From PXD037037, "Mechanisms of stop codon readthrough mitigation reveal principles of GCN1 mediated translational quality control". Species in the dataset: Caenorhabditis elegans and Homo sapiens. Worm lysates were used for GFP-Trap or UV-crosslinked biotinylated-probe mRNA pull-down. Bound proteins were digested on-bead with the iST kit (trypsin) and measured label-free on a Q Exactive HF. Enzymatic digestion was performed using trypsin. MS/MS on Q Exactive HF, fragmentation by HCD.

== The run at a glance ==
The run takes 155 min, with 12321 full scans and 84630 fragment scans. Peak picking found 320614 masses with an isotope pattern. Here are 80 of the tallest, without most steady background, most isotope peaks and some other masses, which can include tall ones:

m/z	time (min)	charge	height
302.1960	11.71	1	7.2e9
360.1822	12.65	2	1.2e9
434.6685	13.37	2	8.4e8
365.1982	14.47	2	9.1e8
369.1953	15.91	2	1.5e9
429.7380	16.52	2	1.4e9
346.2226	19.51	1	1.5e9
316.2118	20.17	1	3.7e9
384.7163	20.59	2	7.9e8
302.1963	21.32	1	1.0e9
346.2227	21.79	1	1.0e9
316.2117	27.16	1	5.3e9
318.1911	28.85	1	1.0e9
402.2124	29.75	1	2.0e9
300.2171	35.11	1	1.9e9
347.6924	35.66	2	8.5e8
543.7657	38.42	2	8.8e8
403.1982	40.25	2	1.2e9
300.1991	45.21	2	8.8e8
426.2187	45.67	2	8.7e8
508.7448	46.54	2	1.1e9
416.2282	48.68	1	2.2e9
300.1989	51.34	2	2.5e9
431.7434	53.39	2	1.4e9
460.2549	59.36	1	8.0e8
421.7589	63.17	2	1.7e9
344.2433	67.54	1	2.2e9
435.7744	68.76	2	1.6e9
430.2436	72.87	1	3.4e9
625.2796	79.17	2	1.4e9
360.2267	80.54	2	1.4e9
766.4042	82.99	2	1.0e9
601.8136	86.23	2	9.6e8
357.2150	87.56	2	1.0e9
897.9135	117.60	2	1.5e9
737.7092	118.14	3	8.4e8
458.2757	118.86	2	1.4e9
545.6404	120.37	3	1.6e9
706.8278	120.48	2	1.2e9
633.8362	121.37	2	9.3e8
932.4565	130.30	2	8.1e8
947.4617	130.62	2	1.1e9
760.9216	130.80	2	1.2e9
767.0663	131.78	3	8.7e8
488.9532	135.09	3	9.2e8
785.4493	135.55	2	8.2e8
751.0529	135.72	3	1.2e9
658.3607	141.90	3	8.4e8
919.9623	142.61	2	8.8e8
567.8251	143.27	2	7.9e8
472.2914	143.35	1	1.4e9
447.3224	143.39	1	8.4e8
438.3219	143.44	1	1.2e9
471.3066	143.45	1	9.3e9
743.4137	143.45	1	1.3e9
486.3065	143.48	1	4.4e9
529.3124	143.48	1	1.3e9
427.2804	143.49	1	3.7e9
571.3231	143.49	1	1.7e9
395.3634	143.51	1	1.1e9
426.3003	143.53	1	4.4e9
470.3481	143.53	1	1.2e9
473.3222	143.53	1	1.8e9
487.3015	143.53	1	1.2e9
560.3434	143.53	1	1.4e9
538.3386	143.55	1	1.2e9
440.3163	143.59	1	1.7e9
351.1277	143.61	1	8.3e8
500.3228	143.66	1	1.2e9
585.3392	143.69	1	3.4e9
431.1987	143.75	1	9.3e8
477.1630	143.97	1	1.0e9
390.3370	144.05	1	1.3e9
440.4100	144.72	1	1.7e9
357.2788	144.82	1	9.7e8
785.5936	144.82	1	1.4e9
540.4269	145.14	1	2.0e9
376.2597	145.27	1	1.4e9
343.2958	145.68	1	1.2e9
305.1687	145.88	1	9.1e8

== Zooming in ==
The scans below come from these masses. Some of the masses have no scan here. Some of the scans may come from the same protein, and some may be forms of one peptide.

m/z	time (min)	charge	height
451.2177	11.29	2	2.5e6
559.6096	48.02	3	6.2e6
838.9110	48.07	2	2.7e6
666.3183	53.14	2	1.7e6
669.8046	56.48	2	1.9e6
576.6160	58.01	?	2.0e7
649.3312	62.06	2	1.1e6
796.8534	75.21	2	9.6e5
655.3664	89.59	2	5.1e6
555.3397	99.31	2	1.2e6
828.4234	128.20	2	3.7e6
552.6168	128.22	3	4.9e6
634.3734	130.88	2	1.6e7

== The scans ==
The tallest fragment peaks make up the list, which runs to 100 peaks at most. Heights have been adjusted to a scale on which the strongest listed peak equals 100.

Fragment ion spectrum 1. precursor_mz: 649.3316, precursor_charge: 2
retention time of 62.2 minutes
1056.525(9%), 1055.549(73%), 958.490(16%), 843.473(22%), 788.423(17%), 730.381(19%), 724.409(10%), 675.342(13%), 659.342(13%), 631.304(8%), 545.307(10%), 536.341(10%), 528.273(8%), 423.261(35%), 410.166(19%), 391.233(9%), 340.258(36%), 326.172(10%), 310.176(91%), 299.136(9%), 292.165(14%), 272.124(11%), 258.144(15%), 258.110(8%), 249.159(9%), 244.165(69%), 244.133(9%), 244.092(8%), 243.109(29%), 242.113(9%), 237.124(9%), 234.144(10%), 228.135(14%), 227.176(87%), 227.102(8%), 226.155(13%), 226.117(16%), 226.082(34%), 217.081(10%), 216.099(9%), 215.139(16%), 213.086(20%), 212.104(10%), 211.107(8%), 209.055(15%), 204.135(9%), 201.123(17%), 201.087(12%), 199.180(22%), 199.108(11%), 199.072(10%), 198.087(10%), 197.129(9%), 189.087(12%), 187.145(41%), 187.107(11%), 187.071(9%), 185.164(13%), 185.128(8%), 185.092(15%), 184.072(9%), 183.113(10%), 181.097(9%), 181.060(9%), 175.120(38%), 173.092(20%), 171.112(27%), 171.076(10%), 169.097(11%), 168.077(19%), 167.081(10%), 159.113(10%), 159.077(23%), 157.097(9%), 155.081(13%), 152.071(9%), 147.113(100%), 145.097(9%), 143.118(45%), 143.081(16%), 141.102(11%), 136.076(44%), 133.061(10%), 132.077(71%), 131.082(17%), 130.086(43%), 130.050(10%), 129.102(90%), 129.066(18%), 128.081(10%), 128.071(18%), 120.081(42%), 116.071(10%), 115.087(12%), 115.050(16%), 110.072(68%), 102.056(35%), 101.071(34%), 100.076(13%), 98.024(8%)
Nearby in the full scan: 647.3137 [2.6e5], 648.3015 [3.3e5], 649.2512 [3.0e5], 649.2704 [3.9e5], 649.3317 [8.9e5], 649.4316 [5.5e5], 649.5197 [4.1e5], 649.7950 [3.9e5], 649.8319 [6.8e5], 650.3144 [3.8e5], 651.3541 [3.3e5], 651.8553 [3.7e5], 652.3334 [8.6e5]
Potential peptides: {"NQPDLANIREQ": "90%"}
Protein: Uncharacterized protein F08B12.4 (F08B12.4, Q19191)
Interpreted peaks:
- 101.071: Imm-Q
- 102.056: Imm-E
- 129.066: y1-H2O
- 130.050: y1-NH3
- 226.082: b2-NH3
- 243.109: b2
- 258.110: y2-H2O
- 528.273: y9 2+
- 545.307: y4
- 659.342: y5
- 730.381: y6
- 843.473: y7
- 958.490: y8
- 1055.549: y9

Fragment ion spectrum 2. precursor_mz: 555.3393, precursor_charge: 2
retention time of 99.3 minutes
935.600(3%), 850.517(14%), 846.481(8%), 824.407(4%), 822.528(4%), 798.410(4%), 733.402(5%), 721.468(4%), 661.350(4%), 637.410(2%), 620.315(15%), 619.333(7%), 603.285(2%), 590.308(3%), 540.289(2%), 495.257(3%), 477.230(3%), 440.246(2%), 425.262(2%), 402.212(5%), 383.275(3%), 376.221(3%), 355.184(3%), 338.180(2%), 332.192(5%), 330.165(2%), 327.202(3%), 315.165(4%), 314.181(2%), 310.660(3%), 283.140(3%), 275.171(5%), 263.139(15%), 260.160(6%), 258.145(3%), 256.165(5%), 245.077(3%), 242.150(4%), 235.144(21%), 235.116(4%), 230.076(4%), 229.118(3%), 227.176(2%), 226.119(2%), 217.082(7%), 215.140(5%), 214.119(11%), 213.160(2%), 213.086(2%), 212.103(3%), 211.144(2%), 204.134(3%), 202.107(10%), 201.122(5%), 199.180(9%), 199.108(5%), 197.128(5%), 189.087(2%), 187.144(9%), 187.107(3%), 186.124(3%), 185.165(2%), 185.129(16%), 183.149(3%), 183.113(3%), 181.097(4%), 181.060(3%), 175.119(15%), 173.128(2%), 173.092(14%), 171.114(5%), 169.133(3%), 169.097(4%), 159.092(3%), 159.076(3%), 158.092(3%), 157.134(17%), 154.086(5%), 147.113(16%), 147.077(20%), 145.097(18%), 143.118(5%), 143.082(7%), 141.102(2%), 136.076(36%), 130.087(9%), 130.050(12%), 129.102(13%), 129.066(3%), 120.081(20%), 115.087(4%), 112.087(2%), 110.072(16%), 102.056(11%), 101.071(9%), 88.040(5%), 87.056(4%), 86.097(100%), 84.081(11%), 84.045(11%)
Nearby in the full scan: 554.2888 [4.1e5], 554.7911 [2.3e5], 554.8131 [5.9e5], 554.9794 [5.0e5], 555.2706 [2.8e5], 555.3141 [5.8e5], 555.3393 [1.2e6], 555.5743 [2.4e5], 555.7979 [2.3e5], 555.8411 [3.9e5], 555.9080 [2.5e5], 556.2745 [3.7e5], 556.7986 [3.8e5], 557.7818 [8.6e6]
Potential peptides: {"LIRPQLELQ": "40%"}
Protein: Nitric oxide synthase-interacting protein homolog (R05G6.4, Q21755), if the peptide is right
Interpreted peaks:
- 84.045: Imm-E-H2O
- 86.097: Imm-L/I
- 101.071: Imm-Q
- 102.056: Imm-E
- 112.087: Imm-R-NH3
- 129.066: y1-H2O
- 130.050: y1-NH3
- 147.077: y1
- 199.180: a2
- 227.176: b2
- 242.150: y2-H2O
- 260.160: y2
- 383.275: b3
- 721.468: b6
- 850.517: b7

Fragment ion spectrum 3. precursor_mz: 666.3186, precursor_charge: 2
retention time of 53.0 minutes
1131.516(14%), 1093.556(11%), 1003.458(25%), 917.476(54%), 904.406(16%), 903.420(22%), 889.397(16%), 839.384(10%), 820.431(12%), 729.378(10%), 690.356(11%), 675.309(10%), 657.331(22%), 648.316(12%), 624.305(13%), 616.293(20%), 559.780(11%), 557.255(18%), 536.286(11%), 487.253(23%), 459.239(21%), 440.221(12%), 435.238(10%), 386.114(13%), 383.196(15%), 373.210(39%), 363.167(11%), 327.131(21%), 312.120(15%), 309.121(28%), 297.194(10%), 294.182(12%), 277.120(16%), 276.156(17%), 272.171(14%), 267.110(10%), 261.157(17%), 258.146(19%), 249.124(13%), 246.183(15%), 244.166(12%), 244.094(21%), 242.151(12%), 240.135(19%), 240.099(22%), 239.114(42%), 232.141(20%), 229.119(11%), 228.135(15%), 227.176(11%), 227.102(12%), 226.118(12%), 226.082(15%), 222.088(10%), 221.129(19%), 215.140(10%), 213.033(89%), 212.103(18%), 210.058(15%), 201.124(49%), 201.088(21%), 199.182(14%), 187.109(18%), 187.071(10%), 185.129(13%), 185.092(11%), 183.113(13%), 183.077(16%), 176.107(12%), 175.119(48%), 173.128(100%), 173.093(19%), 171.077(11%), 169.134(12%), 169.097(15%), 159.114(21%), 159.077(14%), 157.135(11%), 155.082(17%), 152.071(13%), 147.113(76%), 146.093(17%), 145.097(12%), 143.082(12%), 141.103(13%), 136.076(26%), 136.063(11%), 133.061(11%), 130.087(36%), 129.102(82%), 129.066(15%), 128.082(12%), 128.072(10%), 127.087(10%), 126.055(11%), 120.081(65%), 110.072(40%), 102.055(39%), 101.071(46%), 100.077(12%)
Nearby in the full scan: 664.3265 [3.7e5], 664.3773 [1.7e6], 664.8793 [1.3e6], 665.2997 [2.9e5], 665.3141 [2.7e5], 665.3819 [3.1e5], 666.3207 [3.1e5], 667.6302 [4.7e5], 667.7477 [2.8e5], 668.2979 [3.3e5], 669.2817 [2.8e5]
Potential peptides: {"SIQNC[Carbamidomethyl]IENPEK": "99%"}
Protein: Armadillo repeat-containing protein 4 (CELE_Y57A10A.27, Q9U210)
Interpreted peaks:
- 101.071: Imm-Q
- 102.055: Imm-E
- 129.102: y1-H2O
- 130.087: y1-NH3
- 147.113: y1
- 173.128: a2
- 183.113: b2-H2O
- 201.124: b2
- 258.146: y2-H2O
- 276.156: y2
- 373.210: y3
- 487.253: y4
- 557.255: y9-H2O 2+
- 616.293: y5
- 729.378: y6
- 1003.458: y8
- 1131.516: y9

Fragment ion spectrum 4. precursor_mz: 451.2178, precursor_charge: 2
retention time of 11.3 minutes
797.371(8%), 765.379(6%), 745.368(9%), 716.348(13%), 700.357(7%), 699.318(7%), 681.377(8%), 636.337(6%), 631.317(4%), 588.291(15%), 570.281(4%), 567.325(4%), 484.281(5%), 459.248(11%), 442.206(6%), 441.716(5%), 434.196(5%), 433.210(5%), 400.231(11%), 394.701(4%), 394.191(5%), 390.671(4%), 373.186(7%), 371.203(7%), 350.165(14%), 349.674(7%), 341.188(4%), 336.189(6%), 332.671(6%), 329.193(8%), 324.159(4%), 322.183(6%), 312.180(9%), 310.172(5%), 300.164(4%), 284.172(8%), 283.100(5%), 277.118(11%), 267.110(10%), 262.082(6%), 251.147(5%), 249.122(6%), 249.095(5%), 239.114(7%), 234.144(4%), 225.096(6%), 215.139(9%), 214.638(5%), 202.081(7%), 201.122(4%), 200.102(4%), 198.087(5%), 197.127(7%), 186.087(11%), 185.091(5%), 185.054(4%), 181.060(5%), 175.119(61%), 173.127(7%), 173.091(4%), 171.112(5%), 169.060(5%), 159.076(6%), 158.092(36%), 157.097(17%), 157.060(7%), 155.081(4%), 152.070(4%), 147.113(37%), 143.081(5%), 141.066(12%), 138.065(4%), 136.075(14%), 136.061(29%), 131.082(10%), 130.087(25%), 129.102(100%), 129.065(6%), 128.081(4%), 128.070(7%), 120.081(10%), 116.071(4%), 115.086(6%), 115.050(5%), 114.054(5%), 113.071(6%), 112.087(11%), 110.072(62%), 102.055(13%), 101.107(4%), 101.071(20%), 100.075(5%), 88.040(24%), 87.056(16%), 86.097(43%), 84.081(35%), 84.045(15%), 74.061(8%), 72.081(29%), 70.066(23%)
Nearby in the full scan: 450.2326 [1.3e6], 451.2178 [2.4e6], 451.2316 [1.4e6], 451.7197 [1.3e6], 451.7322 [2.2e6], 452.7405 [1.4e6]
Potential peptides: {"NAQEFHR": "99%"}
Protein: Phosphatidate cytidylyltransferase, mitochondrial (Y71F9B.2, Q9N4G7)
Interpreted peaks:
- 84.045: Imm-E-H2O
- 87.056: a1
- 101.071: Imm-Q
- 102.055: Imm-E
- 110.072: Imm-H
- 112.087: Imm-R-NH3
- 120.081: Imm-F
- 158.092: a2
- 169.060: b2-NH3
- 175.119: y1
- 186.087: b2
- 312.180: y2
- 349.674: y5-H2O 2+
- 350.165: y5-NH3 2+
- 459.248: y3
- 570.281: y4-H2O
- 588.291: y4
- 699.318: y5-NH3
- 716.348: y5

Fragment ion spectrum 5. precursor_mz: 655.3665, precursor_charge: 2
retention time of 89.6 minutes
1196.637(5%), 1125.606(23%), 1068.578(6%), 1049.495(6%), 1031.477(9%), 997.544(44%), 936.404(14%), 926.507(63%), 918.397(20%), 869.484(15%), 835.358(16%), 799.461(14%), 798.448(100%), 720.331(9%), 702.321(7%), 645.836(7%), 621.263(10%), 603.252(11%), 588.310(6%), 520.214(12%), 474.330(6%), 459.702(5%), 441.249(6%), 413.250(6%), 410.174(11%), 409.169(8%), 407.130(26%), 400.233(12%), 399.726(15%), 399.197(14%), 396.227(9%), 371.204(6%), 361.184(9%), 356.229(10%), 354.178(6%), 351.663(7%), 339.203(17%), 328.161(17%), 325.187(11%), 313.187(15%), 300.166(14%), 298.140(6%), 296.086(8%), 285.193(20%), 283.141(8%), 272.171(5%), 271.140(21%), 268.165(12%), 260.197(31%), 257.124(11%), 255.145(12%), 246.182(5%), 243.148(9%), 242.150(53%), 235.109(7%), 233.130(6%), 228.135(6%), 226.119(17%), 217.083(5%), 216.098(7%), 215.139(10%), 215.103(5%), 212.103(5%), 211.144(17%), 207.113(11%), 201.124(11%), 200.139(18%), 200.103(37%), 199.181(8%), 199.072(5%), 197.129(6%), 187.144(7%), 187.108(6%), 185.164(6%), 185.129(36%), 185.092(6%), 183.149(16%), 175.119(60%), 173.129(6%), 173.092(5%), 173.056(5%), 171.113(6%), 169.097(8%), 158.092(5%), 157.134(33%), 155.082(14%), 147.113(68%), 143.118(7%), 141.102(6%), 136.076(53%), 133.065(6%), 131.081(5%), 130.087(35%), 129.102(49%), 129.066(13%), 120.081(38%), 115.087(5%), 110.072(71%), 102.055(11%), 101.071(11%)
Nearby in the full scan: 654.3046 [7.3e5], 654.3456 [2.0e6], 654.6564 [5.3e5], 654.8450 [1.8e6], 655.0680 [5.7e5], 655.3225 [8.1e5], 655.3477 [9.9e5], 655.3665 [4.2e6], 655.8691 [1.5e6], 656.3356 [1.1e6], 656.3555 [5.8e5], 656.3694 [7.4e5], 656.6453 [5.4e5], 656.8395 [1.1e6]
Potential peptides: {"LAGAAGAPLNIADR": "99%"}
Protein: RING-type domain-containing protein (CELE_T20F5.6, P91482)
Interpreted peaks:
- 157.134: a2
- 158.092: y1-NH3
- 175.119: y1
- 185.129: b2
- 200.103: int AGA
- 226.119: int GAP
- 242.150: b3
- 257.124: int GAAG
- 271.140: int AGAA
- 285.193: a4
- 313.187: b4
- 325.187: int PLN
- 339.203: int GAPL
- 361.184: y3
- 396.227: int APLN
- 399.726: y7 2+
- 413.250: a6
- 441.249: b6
- 588.310: y5
- 798.448: y7
- 869.484: y8
- 926.507: y9
- 997.544: y10
- 1068.578: y11
- 1125.606: y12
- 1196.637: y13

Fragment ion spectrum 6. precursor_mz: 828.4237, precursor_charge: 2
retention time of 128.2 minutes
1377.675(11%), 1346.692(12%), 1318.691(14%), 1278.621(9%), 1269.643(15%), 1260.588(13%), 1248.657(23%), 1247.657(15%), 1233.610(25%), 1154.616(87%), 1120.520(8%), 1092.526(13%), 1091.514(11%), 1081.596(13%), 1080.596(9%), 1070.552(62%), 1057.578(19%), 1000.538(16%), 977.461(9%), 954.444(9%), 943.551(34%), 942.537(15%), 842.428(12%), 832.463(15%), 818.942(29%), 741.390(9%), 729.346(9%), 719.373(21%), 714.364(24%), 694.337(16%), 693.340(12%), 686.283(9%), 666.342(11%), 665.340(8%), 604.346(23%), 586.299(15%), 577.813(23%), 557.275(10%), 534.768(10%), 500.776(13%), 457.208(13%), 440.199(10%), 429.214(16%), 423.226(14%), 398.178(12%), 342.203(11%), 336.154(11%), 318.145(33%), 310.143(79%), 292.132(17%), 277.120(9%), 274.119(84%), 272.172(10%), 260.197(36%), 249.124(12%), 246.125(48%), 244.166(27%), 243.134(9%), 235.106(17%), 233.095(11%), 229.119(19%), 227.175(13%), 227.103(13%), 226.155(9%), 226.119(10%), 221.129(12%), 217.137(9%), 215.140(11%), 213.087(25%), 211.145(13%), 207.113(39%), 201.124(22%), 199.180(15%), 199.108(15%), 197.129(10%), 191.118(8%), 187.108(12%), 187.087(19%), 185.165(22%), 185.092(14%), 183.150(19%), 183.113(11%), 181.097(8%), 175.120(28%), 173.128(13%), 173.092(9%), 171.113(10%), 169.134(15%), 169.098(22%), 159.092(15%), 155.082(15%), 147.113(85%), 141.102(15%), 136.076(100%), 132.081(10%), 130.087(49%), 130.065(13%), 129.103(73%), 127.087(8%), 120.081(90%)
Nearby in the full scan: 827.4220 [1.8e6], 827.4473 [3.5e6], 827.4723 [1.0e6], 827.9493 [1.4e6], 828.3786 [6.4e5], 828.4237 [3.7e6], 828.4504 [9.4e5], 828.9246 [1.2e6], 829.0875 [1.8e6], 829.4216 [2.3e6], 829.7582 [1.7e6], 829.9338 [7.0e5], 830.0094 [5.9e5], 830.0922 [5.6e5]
Potential peptides: {"SWIDPGPAIDIQSTR": "99%"}
Protein: Abhydrolase domain-containing protein lid-1 (lid-1, O02218)
Interpreted peaks:
- 159.092: Imm-W
- 175.120: y1
- 246.125: a2
- 274.119: b2
- 500.776: y9 2+
- 577.813: y11 2+
- 604.346: y5
- 719.373: y6
- 832.463: y7
- 1000.538: y9
- 1057.578: y10
- 1154.616: y11
- 1269.643: y12

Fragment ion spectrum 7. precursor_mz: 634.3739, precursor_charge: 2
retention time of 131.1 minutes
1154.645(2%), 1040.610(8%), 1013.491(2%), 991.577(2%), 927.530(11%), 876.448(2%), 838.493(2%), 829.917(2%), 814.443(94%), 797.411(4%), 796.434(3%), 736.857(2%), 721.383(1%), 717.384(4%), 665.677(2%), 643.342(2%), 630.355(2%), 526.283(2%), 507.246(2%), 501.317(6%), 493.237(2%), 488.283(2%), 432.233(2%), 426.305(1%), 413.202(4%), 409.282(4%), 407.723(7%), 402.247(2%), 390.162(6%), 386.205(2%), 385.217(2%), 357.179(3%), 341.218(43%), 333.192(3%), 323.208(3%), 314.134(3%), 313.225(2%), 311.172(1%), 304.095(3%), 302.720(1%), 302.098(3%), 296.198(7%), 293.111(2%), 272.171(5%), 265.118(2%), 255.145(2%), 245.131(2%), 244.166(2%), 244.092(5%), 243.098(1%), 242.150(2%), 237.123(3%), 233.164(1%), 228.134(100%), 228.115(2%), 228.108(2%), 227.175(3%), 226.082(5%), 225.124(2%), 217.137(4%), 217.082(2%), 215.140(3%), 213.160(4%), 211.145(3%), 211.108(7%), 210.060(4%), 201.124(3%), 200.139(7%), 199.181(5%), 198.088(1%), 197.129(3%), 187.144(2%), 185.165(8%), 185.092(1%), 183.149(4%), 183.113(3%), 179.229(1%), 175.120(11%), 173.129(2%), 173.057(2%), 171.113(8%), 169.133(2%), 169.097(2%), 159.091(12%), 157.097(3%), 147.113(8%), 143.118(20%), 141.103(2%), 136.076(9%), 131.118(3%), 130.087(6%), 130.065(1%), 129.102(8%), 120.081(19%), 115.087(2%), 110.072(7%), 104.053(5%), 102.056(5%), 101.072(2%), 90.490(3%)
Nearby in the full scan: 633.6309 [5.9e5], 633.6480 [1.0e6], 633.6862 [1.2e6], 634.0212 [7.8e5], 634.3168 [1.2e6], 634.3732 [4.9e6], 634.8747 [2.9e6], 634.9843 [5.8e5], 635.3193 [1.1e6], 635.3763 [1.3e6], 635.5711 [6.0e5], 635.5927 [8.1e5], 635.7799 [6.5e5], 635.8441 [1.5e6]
Potential peptides: {"LNLLPSEVLNR": "99%"}
Protein: Phosphatidate cytidylyltransferase, mitochondrial (Y71F9B.2, Q9N4G7)
Interpreted peaks:
- 102.056: Imm-E
- 157.097: int PS-CO
- 175.120: y1
- 183.149: int LP-CO
- 185.092: int PS
- 185.165: int VL-CO
- 199.181: int LL-CO
- 200.139: a2
- 211.108: b2-NH3
- 211.145: int LP
- 213.160: int VL
- 217.082: int SE
- 227.175: int LL
- 228.134: b2
- 313.225: a3
- 314.134: int PSE
- 323.208: b3-H2O
- 341.218: b3
- 385.217: y3-NH3
- 402.247: y3
- 407.723: y7 2+
- 413.202: int PSEV
- 501.317: y4
- 526.283: int PSEVL
- 630.355: y5
- 717.384: y6
- 796.434: y7-H2O
- 797.411: y7-NH3
- 814.443: y7
- 927.530: y8
- 1040.610: y9
- 1154.645: y10

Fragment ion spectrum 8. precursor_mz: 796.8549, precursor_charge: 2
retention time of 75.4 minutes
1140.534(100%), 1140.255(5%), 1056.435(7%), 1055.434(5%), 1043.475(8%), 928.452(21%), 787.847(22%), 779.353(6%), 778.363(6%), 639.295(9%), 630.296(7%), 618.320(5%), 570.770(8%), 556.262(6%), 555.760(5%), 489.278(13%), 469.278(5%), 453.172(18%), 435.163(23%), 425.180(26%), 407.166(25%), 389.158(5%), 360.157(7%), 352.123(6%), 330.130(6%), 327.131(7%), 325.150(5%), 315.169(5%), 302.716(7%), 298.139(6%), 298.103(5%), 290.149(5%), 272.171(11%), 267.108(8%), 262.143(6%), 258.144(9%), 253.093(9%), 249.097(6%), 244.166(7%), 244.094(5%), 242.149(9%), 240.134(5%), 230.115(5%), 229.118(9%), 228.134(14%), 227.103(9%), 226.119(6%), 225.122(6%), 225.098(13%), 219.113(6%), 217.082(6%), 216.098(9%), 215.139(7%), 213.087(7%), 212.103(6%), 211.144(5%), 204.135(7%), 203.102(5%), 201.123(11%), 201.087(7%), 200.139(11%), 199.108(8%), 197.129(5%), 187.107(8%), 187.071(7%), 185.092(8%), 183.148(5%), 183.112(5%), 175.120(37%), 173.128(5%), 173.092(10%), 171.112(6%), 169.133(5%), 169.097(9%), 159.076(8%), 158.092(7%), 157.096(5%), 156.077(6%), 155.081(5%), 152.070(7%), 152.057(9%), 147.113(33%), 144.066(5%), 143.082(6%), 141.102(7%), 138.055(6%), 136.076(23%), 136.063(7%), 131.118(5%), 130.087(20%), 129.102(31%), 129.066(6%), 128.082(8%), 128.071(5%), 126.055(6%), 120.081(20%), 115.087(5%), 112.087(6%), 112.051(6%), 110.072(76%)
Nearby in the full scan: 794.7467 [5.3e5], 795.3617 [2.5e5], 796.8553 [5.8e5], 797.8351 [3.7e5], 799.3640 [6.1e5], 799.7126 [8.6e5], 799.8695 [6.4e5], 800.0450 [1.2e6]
Potential peptides: {"EADHPDFYESLNR": "99%"}
Protein: RING-type domain-containing protein (CELE_T20F5.6, P91482)
Interpreted peaks:
- 110.072: Imm-H
- 112.087: Imm-R-NH3
- 120.081: Imm-F
- 136.076: Imm-Y
- 158.092: y1-NH3
- 173.092: a2
- 175.120: y1
- 201.087: b2
- 298.103: b3-H2O
- 360.157: int PDF
- 425.180: a4
- 435.163: b4-H2O
- 453.172: b4
- 489.278: y4
- 570.770: y9 2+
- 618.320: y5
- 630.296: y10-H2O 2+
- 639.295: y10 2+
- 787.847: precursor-H2O 2+
- 928.452: y7
- 1043.475: y8
- 1140.534: y9

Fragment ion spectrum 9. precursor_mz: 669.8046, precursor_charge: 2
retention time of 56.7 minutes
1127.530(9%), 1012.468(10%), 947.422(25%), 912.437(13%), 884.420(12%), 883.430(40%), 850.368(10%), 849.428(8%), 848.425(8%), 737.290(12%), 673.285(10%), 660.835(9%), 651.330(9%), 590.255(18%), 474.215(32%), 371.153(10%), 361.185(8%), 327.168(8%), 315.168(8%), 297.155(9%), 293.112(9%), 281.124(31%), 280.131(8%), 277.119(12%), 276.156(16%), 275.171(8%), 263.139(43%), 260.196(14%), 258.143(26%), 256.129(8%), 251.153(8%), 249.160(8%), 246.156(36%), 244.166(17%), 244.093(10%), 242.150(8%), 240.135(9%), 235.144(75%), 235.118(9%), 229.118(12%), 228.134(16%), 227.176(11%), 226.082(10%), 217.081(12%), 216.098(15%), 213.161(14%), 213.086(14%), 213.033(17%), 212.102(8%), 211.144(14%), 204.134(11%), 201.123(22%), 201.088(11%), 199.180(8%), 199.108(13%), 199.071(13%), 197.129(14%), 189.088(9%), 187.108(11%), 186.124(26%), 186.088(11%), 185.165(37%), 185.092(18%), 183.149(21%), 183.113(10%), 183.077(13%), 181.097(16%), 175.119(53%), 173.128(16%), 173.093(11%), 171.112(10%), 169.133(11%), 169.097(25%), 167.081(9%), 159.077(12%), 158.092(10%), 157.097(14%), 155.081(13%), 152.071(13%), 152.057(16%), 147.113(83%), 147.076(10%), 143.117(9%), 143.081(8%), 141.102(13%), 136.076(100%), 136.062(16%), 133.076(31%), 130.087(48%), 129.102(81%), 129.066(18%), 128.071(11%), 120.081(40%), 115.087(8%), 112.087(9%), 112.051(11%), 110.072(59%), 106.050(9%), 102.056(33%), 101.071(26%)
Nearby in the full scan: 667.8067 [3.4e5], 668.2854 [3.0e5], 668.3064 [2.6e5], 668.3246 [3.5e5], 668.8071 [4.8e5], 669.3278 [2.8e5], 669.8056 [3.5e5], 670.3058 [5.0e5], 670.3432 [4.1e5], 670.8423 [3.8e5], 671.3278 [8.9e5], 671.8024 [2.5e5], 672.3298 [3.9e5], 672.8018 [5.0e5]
Potential peptides: {"VYEPLM[Oxidation]NDDAR": "99%"}
Protein: Phosphatidate cytidylyltransferase, mitochondrial (Y71F9B.2, Q9N4G7)
Interpreted peaks:
- 102.056: Imm-E
- 112.087: Imm-R-NH3
- 136.076: Imm-Y
- 158.092: y1-NH3
- 175.119: y1
- 235.144: a2
- 246.156: y2
- 263.139: b2
- 361.185: y3
- 474.215: y8 2+
- 590.255: y5
- 673.285: y6-CH4SO
- 737.290: y6
- 850.368: y7
- 883.430: y8-CH4SO
- 947.422: y8
- 1012.468: y9-CH4SO

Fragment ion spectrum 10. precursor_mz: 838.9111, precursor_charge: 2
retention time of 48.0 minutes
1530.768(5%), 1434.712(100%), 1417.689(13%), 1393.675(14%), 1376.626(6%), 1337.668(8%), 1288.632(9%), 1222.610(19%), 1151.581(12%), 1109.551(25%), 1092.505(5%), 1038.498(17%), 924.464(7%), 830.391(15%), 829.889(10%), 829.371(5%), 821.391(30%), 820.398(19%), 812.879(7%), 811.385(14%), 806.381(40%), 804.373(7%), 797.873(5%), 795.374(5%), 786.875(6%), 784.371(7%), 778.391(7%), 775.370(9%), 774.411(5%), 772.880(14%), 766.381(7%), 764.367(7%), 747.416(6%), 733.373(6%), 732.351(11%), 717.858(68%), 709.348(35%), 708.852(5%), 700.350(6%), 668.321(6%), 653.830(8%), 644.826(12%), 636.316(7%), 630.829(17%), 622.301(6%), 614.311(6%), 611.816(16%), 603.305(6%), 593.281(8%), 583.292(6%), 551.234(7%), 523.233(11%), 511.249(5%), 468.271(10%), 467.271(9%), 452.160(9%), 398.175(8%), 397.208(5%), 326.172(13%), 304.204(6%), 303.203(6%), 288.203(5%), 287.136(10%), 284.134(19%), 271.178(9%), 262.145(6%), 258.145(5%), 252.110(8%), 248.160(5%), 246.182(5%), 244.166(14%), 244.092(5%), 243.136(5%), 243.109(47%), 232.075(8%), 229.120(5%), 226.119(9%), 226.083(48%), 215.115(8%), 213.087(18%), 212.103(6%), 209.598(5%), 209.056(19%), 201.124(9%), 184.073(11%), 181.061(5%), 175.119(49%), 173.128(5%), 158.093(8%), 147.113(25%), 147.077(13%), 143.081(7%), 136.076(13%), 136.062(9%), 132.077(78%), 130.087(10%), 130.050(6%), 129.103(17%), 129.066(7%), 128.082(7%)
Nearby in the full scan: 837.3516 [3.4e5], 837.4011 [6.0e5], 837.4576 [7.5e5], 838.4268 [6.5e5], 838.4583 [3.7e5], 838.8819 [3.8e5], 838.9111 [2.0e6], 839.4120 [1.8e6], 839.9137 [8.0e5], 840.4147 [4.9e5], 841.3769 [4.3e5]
Against scan 1, this peptide measures about 379.16 Da heavier. The peaks in common include scan 1's b2. Moved by the same mass: scan 1's y4 to 924.464 (y7 here), y5 to 1038.498 (y8 here), y6 to 1109.551 (y9 here), y7 to 1222.610 (y10 here), y8 to 1337.668 (y11 here).
Potential peptides: {"NQPDLANIREQNHQ": "99%"}
Protein: Uncharacterized protein F08B12.4 (F08B12.4, Q19191)
Interpreted peaks:
- 129.066: y1-H2O
- 130.050: y1-NH3
- 147.077: y1
- 201.124: int DL-CO
- 213.087: int PD
- 215.115: a2
- 226.083: b2-NH3
- 226.119: int QP
- 229.120: int DL
- 243.109: b2
- 252.110: int NH
- 284.134: y2
- 326.172: int PDL
- 397.208: int PDLA
- 398.175: y3
- 511.249: y8-NH3 2+
- 603.305: y10-NH3 2+
- 611.816: y10 2+
- 708.852: y12-H2O 2+
- 709.348: y12-NH3 2+
- 717.858: y12 2+
- 772.880: y13-H2O 2+
- 811.385: y6
- 829.889: precursor-H2O 2+
- 830.391: precursor-NH3 2+
- 924.464: y7
- 1038.498: y8
- 1092.505: y9-NH3
- 1109.551: y9
- 1151.581: b10
- 1222.610: y10
- 1337.668: y11
- 1393.675: b12
- 1417.689: y12-NH3
- 1434.712: y12
- 1530.768: b13

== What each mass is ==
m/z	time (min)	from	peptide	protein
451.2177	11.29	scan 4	NAQEFHR	Y71F9B.2
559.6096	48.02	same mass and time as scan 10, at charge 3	NQPDLANIREQNHQ	F08B12.4
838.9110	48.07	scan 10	NQPDLANIREQNHQ	F08B12.4
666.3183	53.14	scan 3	SIQNC[Carbamidomethyl]IENPEK	Armadillo repeat-containing protein 4 (Q9U210)
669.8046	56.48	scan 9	VYEPLM[Oxidation]NDDAR	Y71F9B.2
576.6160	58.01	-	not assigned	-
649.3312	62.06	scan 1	NQPDLANIREQ	F08B12.4
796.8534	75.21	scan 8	EADHPDFYESLNR	RING-type domain-containing protein (P91482)
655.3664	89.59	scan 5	LAGAAGAPLNIADR	RING-type domain-containing protein (P91482)
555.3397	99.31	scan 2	LIRPQLELQ (only a guess)	R05G6.4, if the peptide is right
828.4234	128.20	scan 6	SWIDPGPAIDIQSTR	lid-1
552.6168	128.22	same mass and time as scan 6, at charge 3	SWIDPGPAIDIQSTR	lid-1
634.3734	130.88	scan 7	LNLLPSEVLNR	Y71F9B.2

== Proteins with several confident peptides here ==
- Scans 1 and 10: 2 peptides of Uncharacterized protein F08B12.4 (F08B12.4, Q19191). These scans cover residues 89-102 of its 102 residues.
- Scans 4, 7 and 9: 3 peptides of Phosphatidate cytidylyltransferase, mitochondrial (Y71F9B.2, Q9N4G7). These scans cover residues 47-53, 204-214 and 236-246 of its 321 residues.
- Scans 5 and 8: 2 peptides of RING-type domain-containing protein (CELE_T20F5.6, P91482). These scans cover residues 324-336 and 514-527 of its 794 residues.